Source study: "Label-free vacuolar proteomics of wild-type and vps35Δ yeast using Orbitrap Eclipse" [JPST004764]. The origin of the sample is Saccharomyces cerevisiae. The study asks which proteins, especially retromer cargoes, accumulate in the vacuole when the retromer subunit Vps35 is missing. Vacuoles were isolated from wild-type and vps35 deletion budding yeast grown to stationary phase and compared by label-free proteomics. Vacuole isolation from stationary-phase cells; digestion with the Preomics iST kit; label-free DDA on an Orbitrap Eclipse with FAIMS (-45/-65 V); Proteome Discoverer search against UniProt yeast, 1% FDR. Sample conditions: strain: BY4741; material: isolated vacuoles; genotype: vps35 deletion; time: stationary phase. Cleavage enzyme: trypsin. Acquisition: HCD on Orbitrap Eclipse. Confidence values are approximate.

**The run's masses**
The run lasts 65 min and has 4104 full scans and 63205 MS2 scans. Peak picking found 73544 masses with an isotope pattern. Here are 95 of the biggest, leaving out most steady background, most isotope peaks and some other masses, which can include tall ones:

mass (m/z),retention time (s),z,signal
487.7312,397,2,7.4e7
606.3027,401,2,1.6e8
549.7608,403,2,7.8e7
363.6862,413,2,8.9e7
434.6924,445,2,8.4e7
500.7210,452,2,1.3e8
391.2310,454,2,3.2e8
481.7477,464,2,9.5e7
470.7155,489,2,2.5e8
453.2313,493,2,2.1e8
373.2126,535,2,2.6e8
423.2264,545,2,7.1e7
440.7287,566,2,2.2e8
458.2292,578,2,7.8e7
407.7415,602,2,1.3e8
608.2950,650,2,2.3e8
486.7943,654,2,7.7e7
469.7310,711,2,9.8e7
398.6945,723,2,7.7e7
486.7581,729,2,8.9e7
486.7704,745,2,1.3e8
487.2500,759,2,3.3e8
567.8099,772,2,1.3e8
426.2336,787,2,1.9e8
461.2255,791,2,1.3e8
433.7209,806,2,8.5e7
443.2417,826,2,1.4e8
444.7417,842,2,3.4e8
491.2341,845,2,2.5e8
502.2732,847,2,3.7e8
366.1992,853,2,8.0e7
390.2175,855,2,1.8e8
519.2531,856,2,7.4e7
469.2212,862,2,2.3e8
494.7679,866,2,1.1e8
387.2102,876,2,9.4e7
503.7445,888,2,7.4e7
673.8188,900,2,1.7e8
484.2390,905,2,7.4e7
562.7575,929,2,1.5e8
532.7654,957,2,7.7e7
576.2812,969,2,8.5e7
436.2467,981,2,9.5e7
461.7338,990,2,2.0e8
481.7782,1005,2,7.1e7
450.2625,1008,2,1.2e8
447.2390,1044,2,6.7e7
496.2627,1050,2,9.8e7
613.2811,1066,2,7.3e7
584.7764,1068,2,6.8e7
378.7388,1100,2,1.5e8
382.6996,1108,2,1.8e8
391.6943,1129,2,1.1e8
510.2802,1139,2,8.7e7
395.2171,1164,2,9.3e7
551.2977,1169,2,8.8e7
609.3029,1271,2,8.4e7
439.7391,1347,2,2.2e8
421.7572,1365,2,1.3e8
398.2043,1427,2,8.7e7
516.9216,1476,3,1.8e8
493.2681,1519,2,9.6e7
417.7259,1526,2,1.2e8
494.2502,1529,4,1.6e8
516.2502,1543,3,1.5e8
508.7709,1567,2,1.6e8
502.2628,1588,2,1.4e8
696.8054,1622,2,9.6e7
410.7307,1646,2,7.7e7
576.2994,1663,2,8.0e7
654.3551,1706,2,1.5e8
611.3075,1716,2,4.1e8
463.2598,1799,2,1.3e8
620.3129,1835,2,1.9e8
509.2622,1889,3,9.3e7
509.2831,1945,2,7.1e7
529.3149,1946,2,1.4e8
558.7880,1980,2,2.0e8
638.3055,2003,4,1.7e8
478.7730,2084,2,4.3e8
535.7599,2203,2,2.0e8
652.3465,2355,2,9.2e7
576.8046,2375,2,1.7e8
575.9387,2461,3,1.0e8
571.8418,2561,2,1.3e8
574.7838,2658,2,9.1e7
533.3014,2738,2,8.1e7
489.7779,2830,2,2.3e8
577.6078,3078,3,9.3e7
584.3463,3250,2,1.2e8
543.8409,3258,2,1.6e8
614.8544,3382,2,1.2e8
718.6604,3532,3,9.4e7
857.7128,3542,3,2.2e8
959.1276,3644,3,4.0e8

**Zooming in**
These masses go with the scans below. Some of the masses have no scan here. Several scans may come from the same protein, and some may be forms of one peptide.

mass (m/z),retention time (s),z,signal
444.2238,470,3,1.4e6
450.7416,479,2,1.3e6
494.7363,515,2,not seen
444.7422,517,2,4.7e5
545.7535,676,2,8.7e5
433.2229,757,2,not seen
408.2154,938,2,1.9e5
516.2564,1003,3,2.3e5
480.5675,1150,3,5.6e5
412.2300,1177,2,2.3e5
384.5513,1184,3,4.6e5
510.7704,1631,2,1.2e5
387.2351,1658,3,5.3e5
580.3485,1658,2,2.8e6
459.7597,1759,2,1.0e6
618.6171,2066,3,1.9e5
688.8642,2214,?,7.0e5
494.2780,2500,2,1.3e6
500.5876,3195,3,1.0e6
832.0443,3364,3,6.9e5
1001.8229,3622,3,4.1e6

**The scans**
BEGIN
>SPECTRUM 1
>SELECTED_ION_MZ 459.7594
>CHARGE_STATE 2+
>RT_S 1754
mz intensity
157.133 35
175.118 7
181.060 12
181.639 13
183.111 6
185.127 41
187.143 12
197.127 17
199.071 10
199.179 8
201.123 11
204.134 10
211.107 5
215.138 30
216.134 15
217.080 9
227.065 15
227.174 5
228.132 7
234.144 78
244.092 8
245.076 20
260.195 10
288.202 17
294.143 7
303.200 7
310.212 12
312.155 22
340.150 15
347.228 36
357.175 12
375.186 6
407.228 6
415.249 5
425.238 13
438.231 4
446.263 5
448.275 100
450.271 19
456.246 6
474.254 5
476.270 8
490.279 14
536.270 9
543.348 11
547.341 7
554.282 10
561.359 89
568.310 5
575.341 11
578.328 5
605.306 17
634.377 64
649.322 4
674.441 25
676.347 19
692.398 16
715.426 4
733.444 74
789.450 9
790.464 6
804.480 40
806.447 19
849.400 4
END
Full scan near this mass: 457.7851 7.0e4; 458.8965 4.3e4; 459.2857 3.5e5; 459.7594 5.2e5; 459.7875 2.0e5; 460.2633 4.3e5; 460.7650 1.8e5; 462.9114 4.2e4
Matched peaks: y2+ 234.144, y3+ 347.228, y4+ 448.275, y5+ 561.359, y6+ 674.441, b2+ 245.076, y2-H2O+ 216.134, y5-H2O+ 543.348, b2-H2O+ 227.065, b3-H2O+ 340.150, b5-H2O+ 554.282, a2+ 217.080
Top candidate: EDILTISK, near certain
Likely co-fragmented peptide: LNEIFVGK, 2+, precursor 460.26. Ions: y2+ 204.134, b2+ 228.132, y3+ 303.200, b3+ 357.175, y4+ 450.271, y6+ 692.398

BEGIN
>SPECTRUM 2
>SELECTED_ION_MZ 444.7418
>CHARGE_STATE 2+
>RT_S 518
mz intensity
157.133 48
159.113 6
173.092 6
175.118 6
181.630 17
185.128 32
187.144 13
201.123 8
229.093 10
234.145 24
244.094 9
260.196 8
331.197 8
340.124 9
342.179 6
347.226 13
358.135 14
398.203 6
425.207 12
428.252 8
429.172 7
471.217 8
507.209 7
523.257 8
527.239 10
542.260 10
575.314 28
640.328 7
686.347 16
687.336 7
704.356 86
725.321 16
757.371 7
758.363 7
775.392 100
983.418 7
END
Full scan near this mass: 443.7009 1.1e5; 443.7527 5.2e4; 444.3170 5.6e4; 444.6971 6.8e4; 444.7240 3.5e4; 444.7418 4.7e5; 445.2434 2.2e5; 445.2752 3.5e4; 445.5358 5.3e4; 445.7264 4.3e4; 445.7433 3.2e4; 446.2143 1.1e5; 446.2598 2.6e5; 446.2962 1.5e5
Matched peaks: y2+ 234.145, y3+ 347.226, y5+ 575.314, y6+ 704.356, y7+ 775.392, b2+ 185.128, b5+ 542.260, y6-H2O+ 686.347, y6-NH3+ 687.336, y7-NH3+ 758.363, a2+ 157.133, internal IS 201.123, internal NN 229.093, internal EN 244.094, internal ENN-H2O 340.124, internal NNI 342.179, internal ENN 358.135, internal AENN 429.172, internal ENNI 471.217
Top candidate: LAENNISK, near certain

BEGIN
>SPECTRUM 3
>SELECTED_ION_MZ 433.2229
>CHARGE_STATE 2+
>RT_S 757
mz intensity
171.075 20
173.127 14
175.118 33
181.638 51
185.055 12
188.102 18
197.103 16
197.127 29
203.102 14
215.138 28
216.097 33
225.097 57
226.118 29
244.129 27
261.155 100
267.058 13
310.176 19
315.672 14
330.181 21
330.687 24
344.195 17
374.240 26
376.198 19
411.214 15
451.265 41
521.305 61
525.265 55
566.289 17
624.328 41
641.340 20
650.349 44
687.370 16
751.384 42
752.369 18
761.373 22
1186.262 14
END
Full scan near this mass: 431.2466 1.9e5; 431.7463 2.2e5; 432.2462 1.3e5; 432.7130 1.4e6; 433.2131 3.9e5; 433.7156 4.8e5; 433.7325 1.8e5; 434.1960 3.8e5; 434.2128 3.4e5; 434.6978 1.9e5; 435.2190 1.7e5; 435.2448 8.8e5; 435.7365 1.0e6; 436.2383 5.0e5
Matched peaks: y2+ 261.155, y3+ 374.240, y4+ 521.305, y5+ 650.349, y6+ 751.384, y6++ 376.198, b2+ 216.097, y2-NH3+ 244.129, a2+ 188.102
Top candidate: NTEFINK, near certain

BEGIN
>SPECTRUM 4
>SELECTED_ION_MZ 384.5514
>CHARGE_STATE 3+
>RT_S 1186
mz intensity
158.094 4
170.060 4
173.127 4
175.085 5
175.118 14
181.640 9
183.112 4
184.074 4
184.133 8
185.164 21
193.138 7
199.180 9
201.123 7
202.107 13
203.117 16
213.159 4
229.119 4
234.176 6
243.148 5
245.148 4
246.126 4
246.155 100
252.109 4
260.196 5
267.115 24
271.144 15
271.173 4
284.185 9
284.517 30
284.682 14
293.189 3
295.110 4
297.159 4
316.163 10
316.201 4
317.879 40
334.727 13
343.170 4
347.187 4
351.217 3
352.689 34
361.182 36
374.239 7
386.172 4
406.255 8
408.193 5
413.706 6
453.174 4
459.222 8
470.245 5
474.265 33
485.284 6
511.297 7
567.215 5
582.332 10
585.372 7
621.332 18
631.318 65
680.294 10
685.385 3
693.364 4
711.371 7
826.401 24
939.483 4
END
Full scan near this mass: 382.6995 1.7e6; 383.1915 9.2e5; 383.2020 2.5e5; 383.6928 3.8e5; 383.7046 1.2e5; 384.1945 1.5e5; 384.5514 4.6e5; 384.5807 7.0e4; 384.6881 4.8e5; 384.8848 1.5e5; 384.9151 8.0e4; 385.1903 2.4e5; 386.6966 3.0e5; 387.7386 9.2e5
Matched peaks: y2+ 260.196, y3+ 374.239, y4+ 511.297, y5+ 582.332, y6+ 711.371, y7+ 826.401, y7++ 413.706, y8+ 939.483, y8++ 470.245, b2+ 213.159, y6-H2O+ 693.364, y6-H2O++ 347.187, a2+ 185.164
Top candidate: VILDEAHNIK, very likely

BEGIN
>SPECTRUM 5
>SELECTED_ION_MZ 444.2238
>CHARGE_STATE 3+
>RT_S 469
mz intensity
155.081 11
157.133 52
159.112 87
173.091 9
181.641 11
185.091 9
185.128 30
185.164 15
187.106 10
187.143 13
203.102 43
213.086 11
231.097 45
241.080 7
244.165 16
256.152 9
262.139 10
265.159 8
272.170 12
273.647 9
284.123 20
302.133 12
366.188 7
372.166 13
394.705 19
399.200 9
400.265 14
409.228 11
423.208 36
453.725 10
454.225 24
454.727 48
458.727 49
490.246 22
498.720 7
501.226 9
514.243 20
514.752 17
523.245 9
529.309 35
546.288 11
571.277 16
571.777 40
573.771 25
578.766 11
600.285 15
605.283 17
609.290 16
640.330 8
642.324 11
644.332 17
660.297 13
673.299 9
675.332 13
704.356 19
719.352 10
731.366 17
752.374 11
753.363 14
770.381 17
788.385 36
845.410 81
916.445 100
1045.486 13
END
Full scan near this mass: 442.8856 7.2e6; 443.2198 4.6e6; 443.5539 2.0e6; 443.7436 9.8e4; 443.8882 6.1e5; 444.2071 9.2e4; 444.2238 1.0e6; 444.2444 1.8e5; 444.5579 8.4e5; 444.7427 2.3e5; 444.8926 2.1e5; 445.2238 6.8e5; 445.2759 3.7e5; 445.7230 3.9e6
Matched peaks: y2+ 244.165, y3+ 400.265, y4+ 529.309, y4++ 265.159, y5+ 644.332, y6+ 731.366, y6++ 366.188, y7+ 788.385, y8+ 845.410, y8++ 423.208, y9+ 916.445, y9++ 458.727, y10+ 1045.486, y10++ 523.245, y11++ 573.771, y12++ 609.290, b2+ 185.128, y4-H2O++ 256.152, y7-H2O+ 770.381, y10-H2O++ 514.243, y12-H2O++ 600.285, a2+ 157.133, internal AT-H2O 155.081, internal AT 173.091, internal TE-CO 203.102, internal TE-H2O 213.086, internal TE 231.097, internal ATE-H2O 284.123, internal ATE 302.133
Top candidate: LATEAGGSDERPK, near certain

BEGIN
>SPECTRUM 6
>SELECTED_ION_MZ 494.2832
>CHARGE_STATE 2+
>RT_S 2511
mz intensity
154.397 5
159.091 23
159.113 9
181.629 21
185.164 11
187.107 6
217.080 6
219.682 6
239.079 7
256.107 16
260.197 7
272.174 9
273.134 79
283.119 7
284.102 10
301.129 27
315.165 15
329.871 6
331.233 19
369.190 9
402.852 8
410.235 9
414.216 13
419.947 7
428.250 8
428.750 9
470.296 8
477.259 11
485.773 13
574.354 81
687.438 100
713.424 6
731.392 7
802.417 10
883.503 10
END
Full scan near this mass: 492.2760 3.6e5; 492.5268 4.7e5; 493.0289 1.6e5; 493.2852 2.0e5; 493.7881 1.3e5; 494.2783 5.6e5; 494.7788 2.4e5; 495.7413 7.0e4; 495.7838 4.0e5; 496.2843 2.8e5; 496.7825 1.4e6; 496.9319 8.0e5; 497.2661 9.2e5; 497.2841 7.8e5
Matched peaks: y2+ 260.197, y3+ 331.233, y6+ 574.354, y7+ 687.438, b2+ 301.129, b3+ 414.216, y8-NH3++ 428.750, b2-H2O+ 283.119, b2-NH3+ 284.102, a2+ 273.134, prec-NH3++ 485.773, internal SV-CO 159.113, internal SV 187.107, internal GSVA 315.165, immonium W 159.091
Top candidate: NWLGSVALK, very likely

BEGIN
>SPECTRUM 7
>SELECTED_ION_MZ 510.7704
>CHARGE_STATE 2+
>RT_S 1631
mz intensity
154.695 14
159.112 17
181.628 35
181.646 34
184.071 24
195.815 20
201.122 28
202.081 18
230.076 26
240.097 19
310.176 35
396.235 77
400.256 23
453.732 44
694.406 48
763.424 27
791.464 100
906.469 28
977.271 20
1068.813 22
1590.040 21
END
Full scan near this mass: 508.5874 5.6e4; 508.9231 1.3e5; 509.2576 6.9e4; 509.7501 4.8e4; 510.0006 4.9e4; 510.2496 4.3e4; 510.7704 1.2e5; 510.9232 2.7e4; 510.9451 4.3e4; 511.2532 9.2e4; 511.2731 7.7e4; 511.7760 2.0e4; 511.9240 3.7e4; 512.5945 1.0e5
Matched peaks: y2+ 310.176, y6+ 694.406, y7+ 791.464, y7++ 396.235, b2+ 230.076, a2+ 202.081
Top candidate: NDPSALIYK, likely

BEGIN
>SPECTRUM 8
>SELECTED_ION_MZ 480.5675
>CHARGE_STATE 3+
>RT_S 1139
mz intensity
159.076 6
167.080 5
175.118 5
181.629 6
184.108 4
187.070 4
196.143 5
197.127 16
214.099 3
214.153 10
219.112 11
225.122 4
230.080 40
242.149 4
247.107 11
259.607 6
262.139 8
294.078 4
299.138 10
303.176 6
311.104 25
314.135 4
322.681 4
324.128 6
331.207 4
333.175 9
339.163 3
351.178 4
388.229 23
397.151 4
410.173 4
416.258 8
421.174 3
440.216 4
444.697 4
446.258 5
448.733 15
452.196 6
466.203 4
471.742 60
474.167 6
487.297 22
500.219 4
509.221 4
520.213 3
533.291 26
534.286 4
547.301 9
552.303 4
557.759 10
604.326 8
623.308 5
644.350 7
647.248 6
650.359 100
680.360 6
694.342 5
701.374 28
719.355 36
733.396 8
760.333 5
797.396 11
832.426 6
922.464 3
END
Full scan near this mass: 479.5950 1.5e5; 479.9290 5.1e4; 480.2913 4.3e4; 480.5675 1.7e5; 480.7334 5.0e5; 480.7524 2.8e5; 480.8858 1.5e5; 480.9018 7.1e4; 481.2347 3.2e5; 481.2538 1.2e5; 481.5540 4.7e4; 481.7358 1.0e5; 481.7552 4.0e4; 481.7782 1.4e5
Matched peaks: y4+ 552.303, y5+ 680.360, y7+ 922.464, y10++ 623.308, b5++ 259.607, b6+ 647.248, b6++ 324.128, b7+ 760.333, b8++ 444.697, b9++ 509.221, y4-H2O+ 534.286, b3-H2O+ 314.135, b9-H2O++ 500.219
Top candidate: HGHGEELQEYIK, very likely
Likely co-fragmented peptide: YM(ox)YVGGVR, 2+, precursor 480.73. Ions: y1+ 175.118, b2+ 311.104, y3+ 331.207, y4+ 388.229, b3+ 474.167, y5+ 487.297, y6+ 650.359, y7+ 797.396

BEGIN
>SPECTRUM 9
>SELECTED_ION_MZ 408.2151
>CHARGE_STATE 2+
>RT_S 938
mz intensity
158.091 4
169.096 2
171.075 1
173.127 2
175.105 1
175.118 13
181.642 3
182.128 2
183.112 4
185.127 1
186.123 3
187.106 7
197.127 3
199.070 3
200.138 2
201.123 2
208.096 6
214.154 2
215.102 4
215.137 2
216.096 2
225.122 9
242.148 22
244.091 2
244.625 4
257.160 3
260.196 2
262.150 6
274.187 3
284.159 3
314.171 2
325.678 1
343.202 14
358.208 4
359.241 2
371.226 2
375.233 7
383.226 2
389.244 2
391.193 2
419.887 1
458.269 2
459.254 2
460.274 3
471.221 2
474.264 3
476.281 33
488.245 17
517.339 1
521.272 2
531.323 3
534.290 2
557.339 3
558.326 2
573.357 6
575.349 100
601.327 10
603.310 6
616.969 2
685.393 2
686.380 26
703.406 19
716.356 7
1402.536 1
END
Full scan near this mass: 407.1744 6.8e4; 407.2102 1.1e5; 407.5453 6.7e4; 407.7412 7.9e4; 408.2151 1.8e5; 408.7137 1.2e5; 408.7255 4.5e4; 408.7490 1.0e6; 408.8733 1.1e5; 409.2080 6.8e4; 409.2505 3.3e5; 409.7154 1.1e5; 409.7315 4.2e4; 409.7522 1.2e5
Matched peaks: y1+ 175.118, y2+ 262.150, y3+ 391.193, y4+ 488.245, y4++ 244.625, y5+ 601.327, y6+ 716.356, b2+ 215.102, y1-NH3+ 158.091, y4-NH3+ 471.221, a2+ 187.106
Top candidate: VDLPESR, near certain
Likely co-fragmented peptide: LQVTTVR, 2+, precursor 408.75. Ions: b2+ 242.148, y2+ 274.187, y3+ 375.233, y4+ 476.281, y5+ 575.349, y6+ 703.406

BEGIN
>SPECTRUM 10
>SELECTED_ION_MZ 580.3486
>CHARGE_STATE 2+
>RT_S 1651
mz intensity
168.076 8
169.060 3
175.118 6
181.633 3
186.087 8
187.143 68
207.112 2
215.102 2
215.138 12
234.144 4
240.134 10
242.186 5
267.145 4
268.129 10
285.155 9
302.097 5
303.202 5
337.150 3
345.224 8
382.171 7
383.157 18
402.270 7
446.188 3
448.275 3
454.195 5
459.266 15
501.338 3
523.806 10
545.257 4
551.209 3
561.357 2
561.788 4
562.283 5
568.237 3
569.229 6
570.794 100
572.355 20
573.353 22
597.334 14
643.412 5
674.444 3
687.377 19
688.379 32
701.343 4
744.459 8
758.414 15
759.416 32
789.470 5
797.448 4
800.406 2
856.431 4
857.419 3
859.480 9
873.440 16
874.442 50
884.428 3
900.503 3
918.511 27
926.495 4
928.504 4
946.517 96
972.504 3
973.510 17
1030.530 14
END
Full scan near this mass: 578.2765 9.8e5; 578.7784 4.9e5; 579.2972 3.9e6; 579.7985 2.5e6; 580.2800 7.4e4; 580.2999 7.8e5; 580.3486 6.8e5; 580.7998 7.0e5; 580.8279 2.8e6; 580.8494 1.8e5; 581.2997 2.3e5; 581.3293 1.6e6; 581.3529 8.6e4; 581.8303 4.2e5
Compared with scan 1, this peptide measures about 241.18 Da heavier. Shared peaks include that scan's y2+, y4+, y5+ and y6+.
Matched peaks: y2+ 234.144, y4+ 448.275, y5+ 561.357, y6+ 674.444, y7+ 789.470, y8+ 918.511, y9++ 523.806, b2+ 242.186, y8-H2O+ 900.503
Top candidate: LKEDILTISK, very likely
Likely co-fragmented peptide: QGVDADINGLR, 2+, precursor 579.30. Ions: y1+ 175.118, b2+ 186.087, b3+ 285.155, y3+ 345.224, y4+ 459.266, y6+ 687.377, y7+ 758.414, y8+ 873.440, y9+ 972.504

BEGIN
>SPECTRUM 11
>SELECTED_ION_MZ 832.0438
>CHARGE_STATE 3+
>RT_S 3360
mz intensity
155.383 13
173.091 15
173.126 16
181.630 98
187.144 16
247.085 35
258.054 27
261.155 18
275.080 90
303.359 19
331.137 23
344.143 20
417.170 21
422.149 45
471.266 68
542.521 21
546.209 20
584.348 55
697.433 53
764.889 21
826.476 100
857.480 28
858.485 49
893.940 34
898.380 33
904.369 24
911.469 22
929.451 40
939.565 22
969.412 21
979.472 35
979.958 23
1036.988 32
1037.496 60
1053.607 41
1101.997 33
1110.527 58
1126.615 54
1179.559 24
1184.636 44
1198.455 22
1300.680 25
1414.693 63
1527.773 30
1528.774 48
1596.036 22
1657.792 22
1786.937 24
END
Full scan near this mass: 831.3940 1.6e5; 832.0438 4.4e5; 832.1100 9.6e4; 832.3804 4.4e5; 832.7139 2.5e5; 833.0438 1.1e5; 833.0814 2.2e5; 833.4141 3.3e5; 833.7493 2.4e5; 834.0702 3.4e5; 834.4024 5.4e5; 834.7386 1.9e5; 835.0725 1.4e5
Matched peaks: none made
Top candidate: no peptide assigned

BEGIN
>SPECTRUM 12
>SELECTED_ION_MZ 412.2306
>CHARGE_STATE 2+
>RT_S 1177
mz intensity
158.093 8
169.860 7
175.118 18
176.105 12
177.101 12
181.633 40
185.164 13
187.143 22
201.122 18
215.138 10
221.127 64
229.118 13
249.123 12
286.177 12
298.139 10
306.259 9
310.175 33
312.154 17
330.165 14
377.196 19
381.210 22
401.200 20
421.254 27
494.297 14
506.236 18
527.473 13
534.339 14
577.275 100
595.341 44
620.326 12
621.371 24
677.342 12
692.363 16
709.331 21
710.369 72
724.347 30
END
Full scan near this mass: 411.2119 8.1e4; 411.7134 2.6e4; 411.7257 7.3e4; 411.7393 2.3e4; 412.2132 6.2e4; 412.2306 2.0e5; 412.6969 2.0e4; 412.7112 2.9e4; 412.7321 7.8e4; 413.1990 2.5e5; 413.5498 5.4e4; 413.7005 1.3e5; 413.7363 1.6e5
Matched peaks: y2+ 310.175, y3+ 381.210, y4+ 494.297, y5+ 595.341, y6+ 710.369, b2+ 229.118, b3+ 330.165, b6+ 677.342, y6-H2O+ 692.363, b3-H2O+ 312.154, a2+ 201.122, internal TLA 286.177, internal DTLA 401.200
Top candidate: IDTLAYK, near certain

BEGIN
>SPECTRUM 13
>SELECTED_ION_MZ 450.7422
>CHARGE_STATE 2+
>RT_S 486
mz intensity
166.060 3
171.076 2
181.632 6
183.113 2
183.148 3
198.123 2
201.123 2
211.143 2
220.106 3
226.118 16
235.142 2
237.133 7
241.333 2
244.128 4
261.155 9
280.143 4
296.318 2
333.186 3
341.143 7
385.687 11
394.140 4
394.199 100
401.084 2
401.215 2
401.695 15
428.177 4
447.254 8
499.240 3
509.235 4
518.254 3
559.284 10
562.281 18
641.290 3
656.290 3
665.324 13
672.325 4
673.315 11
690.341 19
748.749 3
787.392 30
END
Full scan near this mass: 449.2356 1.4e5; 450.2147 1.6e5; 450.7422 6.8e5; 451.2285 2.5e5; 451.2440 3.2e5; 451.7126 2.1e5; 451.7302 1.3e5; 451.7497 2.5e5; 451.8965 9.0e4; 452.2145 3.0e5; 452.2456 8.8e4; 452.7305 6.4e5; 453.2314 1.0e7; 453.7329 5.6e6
Matched peaks: y2+ 261.155, y4+ 447.254, y5+ 562.281, y6+ 690.341, y7+ 787.392, y7++ 394.199, b2+ 211.143, y2-NH3+ 244.128, y6-H2O+ 672.325, y6-NH3+ 673.315, y7-NH3++ 385.687, a2+ 183.148, internal PQ-CO 198.123, internal PQ 226.118, internal PQD 341.143, internal PQDS 428.177, internal PQDSVN 641.290
Top candidate: IPQDSVNK, near certain

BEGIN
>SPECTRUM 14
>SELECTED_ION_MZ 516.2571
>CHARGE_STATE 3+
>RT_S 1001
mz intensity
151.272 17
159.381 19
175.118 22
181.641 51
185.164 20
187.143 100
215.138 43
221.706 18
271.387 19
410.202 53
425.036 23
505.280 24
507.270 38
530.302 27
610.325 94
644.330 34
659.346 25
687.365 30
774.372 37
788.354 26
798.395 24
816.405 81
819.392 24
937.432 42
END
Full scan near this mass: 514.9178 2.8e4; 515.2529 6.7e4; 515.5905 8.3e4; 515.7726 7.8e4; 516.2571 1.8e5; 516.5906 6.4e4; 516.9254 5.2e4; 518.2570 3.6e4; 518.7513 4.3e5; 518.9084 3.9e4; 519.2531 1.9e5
Matched peaks: y1+ 175.118, y4+ 530.302, y5+ 659.346, y6+ 774.372, y7+ 937.432, b5+ 610.325
Top candidate: IRDPQYDENIQR, very likely

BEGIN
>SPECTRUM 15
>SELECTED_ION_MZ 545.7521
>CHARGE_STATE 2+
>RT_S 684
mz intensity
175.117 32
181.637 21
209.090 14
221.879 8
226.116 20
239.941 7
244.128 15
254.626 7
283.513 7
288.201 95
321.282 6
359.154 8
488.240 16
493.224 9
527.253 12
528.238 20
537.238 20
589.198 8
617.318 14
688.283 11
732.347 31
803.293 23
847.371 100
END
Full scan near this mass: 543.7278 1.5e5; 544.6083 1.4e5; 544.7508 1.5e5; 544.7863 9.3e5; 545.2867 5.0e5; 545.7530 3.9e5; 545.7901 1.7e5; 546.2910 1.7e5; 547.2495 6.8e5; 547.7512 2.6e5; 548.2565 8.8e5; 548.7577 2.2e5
Matched peaks: y1+ 175.117, y2+ 288.201, y5+ 617.318, y6+ 732.347, y7+ 847.371, y8++ 488.240, b2+ 244.128, b3+ 359.154, b5+ 589.198, b6+ 688.283, b7+ 803.293, b2-H2O+ 226.116, prec-NH3++ 537.238
Top candidate: DKDDDVDLR, near certain

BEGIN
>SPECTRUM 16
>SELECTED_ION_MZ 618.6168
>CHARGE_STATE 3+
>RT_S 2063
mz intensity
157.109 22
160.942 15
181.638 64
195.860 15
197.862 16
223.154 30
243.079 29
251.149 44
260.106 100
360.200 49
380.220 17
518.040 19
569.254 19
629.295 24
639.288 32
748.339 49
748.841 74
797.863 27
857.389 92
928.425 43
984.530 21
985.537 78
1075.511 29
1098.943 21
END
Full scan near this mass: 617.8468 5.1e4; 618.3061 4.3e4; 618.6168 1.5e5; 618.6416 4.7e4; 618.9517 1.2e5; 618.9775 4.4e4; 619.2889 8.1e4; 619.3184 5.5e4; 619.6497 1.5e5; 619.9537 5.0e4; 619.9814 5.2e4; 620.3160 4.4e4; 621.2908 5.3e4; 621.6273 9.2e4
Matched peaks: y3+ 360.200, y6+ 629.295, y8+ 857.389, y9+ 928.425, y10+ 1075.511, y14++ 748.339, y15++ 797.863, b2+ 260.106, y1-H2O+ 157.109, b2-NH3+ 243.079, internal PGEHFA 639.288, y14++ M+1 748.841
Top candidate: MQVPGEHFAPMGPN(deam)GQR, very likely

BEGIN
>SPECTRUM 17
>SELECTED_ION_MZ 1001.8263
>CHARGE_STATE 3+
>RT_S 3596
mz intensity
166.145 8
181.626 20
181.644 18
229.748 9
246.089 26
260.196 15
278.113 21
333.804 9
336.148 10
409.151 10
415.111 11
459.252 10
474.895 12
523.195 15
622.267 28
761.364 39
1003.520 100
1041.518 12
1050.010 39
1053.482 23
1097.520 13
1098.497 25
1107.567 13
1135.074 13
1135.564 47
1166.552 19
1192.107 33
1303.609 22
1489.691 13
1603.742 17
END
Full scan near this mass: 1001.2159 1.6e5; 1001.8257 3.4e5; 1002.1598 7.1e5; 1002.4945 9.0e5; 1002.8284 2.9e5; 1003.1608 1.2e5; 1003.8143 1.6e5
Matched peaks: y2+ 260.196, y7+ 761.364, y10+ 1166.552, y11+ 1303.609, y12+ 1489.691, y17++ 1050.010, y19++ 1135.074, b2+ 246.089, b3+ 409.151, b4+ 523.195, b5+ 622.267, internal NY 278.113
Top candidate: MNYNVIGLPHYVIWHIYEPSSDDLK, near certain

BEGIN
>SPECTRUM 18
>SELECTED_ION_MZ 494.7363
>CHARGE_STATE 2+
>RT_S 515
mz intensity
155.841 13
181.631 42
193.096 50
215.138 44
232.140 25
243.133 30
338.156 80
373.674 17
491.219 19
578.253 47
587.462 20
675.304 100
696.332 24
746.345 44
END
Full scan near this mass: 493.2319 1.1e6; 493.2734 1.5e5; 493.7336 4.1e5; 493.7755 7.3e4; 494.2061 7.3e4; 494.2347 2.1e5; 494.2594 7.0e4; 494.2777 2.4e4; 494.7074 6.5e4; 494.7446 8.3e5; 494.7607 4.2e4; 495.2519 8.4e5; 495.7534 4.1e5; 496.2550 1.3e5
Matched peaks: y2+ 232.140, y5+ 491.219, y6+ 578.253, y7+ 675.304, y7++ 338.156, y8+ 746.345, y8++ 373.674, b2+ 243.133, a2+ 215.138
Top candidate: EIAPSGSN(deam)GR, near certain

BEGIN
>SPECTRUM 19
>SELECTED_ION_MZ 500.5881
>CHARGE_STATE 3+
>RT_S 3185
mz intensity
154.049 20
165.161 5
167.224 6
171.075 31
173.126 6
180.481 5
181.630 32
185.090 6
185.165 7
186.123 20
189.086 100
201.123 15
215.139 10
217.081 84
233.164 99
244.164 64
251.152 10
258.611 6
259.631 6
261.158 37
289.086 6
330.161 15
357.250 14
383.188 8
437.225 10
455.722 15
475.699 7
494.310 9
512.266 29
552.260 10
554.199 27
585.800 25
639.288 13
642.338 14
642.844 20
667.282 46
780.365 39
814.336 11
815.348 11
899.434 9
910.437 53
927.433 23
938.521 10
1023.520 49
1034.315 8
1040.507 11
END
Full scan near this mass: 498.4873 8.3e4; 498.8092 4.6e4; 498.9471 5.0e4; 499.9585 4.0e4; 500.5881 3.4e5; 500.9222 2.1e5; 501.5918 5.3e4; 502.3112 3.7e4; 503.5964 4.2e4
Matched peaks: y2+ 244.164, y3+ 357.250, y4+ 494.310, y7+ 910.437, y7++ 455.722, y8+ 1023.520, y8++ 512.266, y9++ 585.800, y10++ 642.338, b2+ 217.081, b3+ 330.161, a2+ 189.086, internal LF-CO 233.164, internal LF 261.158, internal WHI 437.225, internal DDWH 554.199, y10++ M+1 642.844
Top candidate: SELFLDDWHIPK, near certain

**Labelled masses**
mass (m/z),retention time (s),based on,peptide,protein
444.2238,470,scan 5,LATEAGGSDERPK,RSC4
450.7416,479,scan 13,IPQDSVNK,PDX1
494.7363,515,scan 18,EIAPSGSN(deam)GR,PDX1
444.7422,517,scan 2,LAENNISK,PDX1
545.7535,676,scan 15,DKDDDVDLR,YGR237C
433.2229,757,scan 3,NTEFINK,SPC42
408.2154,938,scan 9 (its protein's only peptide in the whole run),VDLPESR,YJL049W (rests on one peptide)
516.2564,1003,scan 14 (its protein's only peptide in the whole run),IRDPQYDENIQR,SAC3 (rests on one peptide)
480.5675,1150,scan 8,HGHGEELQEYIK,GRX6
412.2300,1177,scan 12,IDTLAYK,YGR237C
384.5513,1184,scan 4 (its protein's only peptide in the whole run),VILDEAHNIK,RAD16 (rests on one peptide)
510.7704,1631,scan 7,NDPSALIYK (uncertain),"RSC4, if the peptide is right"
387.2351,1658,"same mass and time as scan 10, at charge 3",LKEDILTISK,DYN2
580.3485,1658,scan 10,LKEDILTISK,DYN2
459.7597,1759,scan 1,EDILTISK,DYN2
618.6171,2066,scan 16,MQVPGEHFAPMGPN(deam)GQR,SFB3
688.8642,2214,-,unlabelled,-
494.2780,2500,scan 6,NWLGSVALK,ANP1
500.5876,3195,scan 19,SELFLDDWHIPK,RSC4
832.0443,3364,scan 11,unlabelled,-
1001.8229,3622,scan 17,MNYNVIGLPHYVIWHIYEPSSDDLK,ANP1

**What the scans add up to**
- Scans 1 and 10: 2 peptides of Dynein light chain 1, cytoplasmic (DYN2, Q02647). These scans cover residues 20-29 of its 92 residues.
- Scans 2, 13 and 18: 3 peptides of Pyruvate dehydrogenase complex protein X component, mitochondrial (PDX1, P16451). These scans cover residues 178-185, 191-200 and 213-220 of its 410 residues.
- Scans 5 and 19: 2 peptides of Chromatin structure-remodeling complex subunit RSC4 (RSC4, Q02206). These scans cover residues 8-20 and 46-57 of its 625 residues. Scan 7 may belong here too.
- Scans 6 and 17: 2 peptides of Mannan polymerase II complex ANP1 subunit (ANP1, P32629). These scans cover residues 186-194 and 340-364 of its 500 residues.
- Scans 12 and 15: 2 peptides of Uncharacterized protein YGR237C (YGR237C, P50089). These scans cover residues 329-337 and 380-386 of its 785 residues.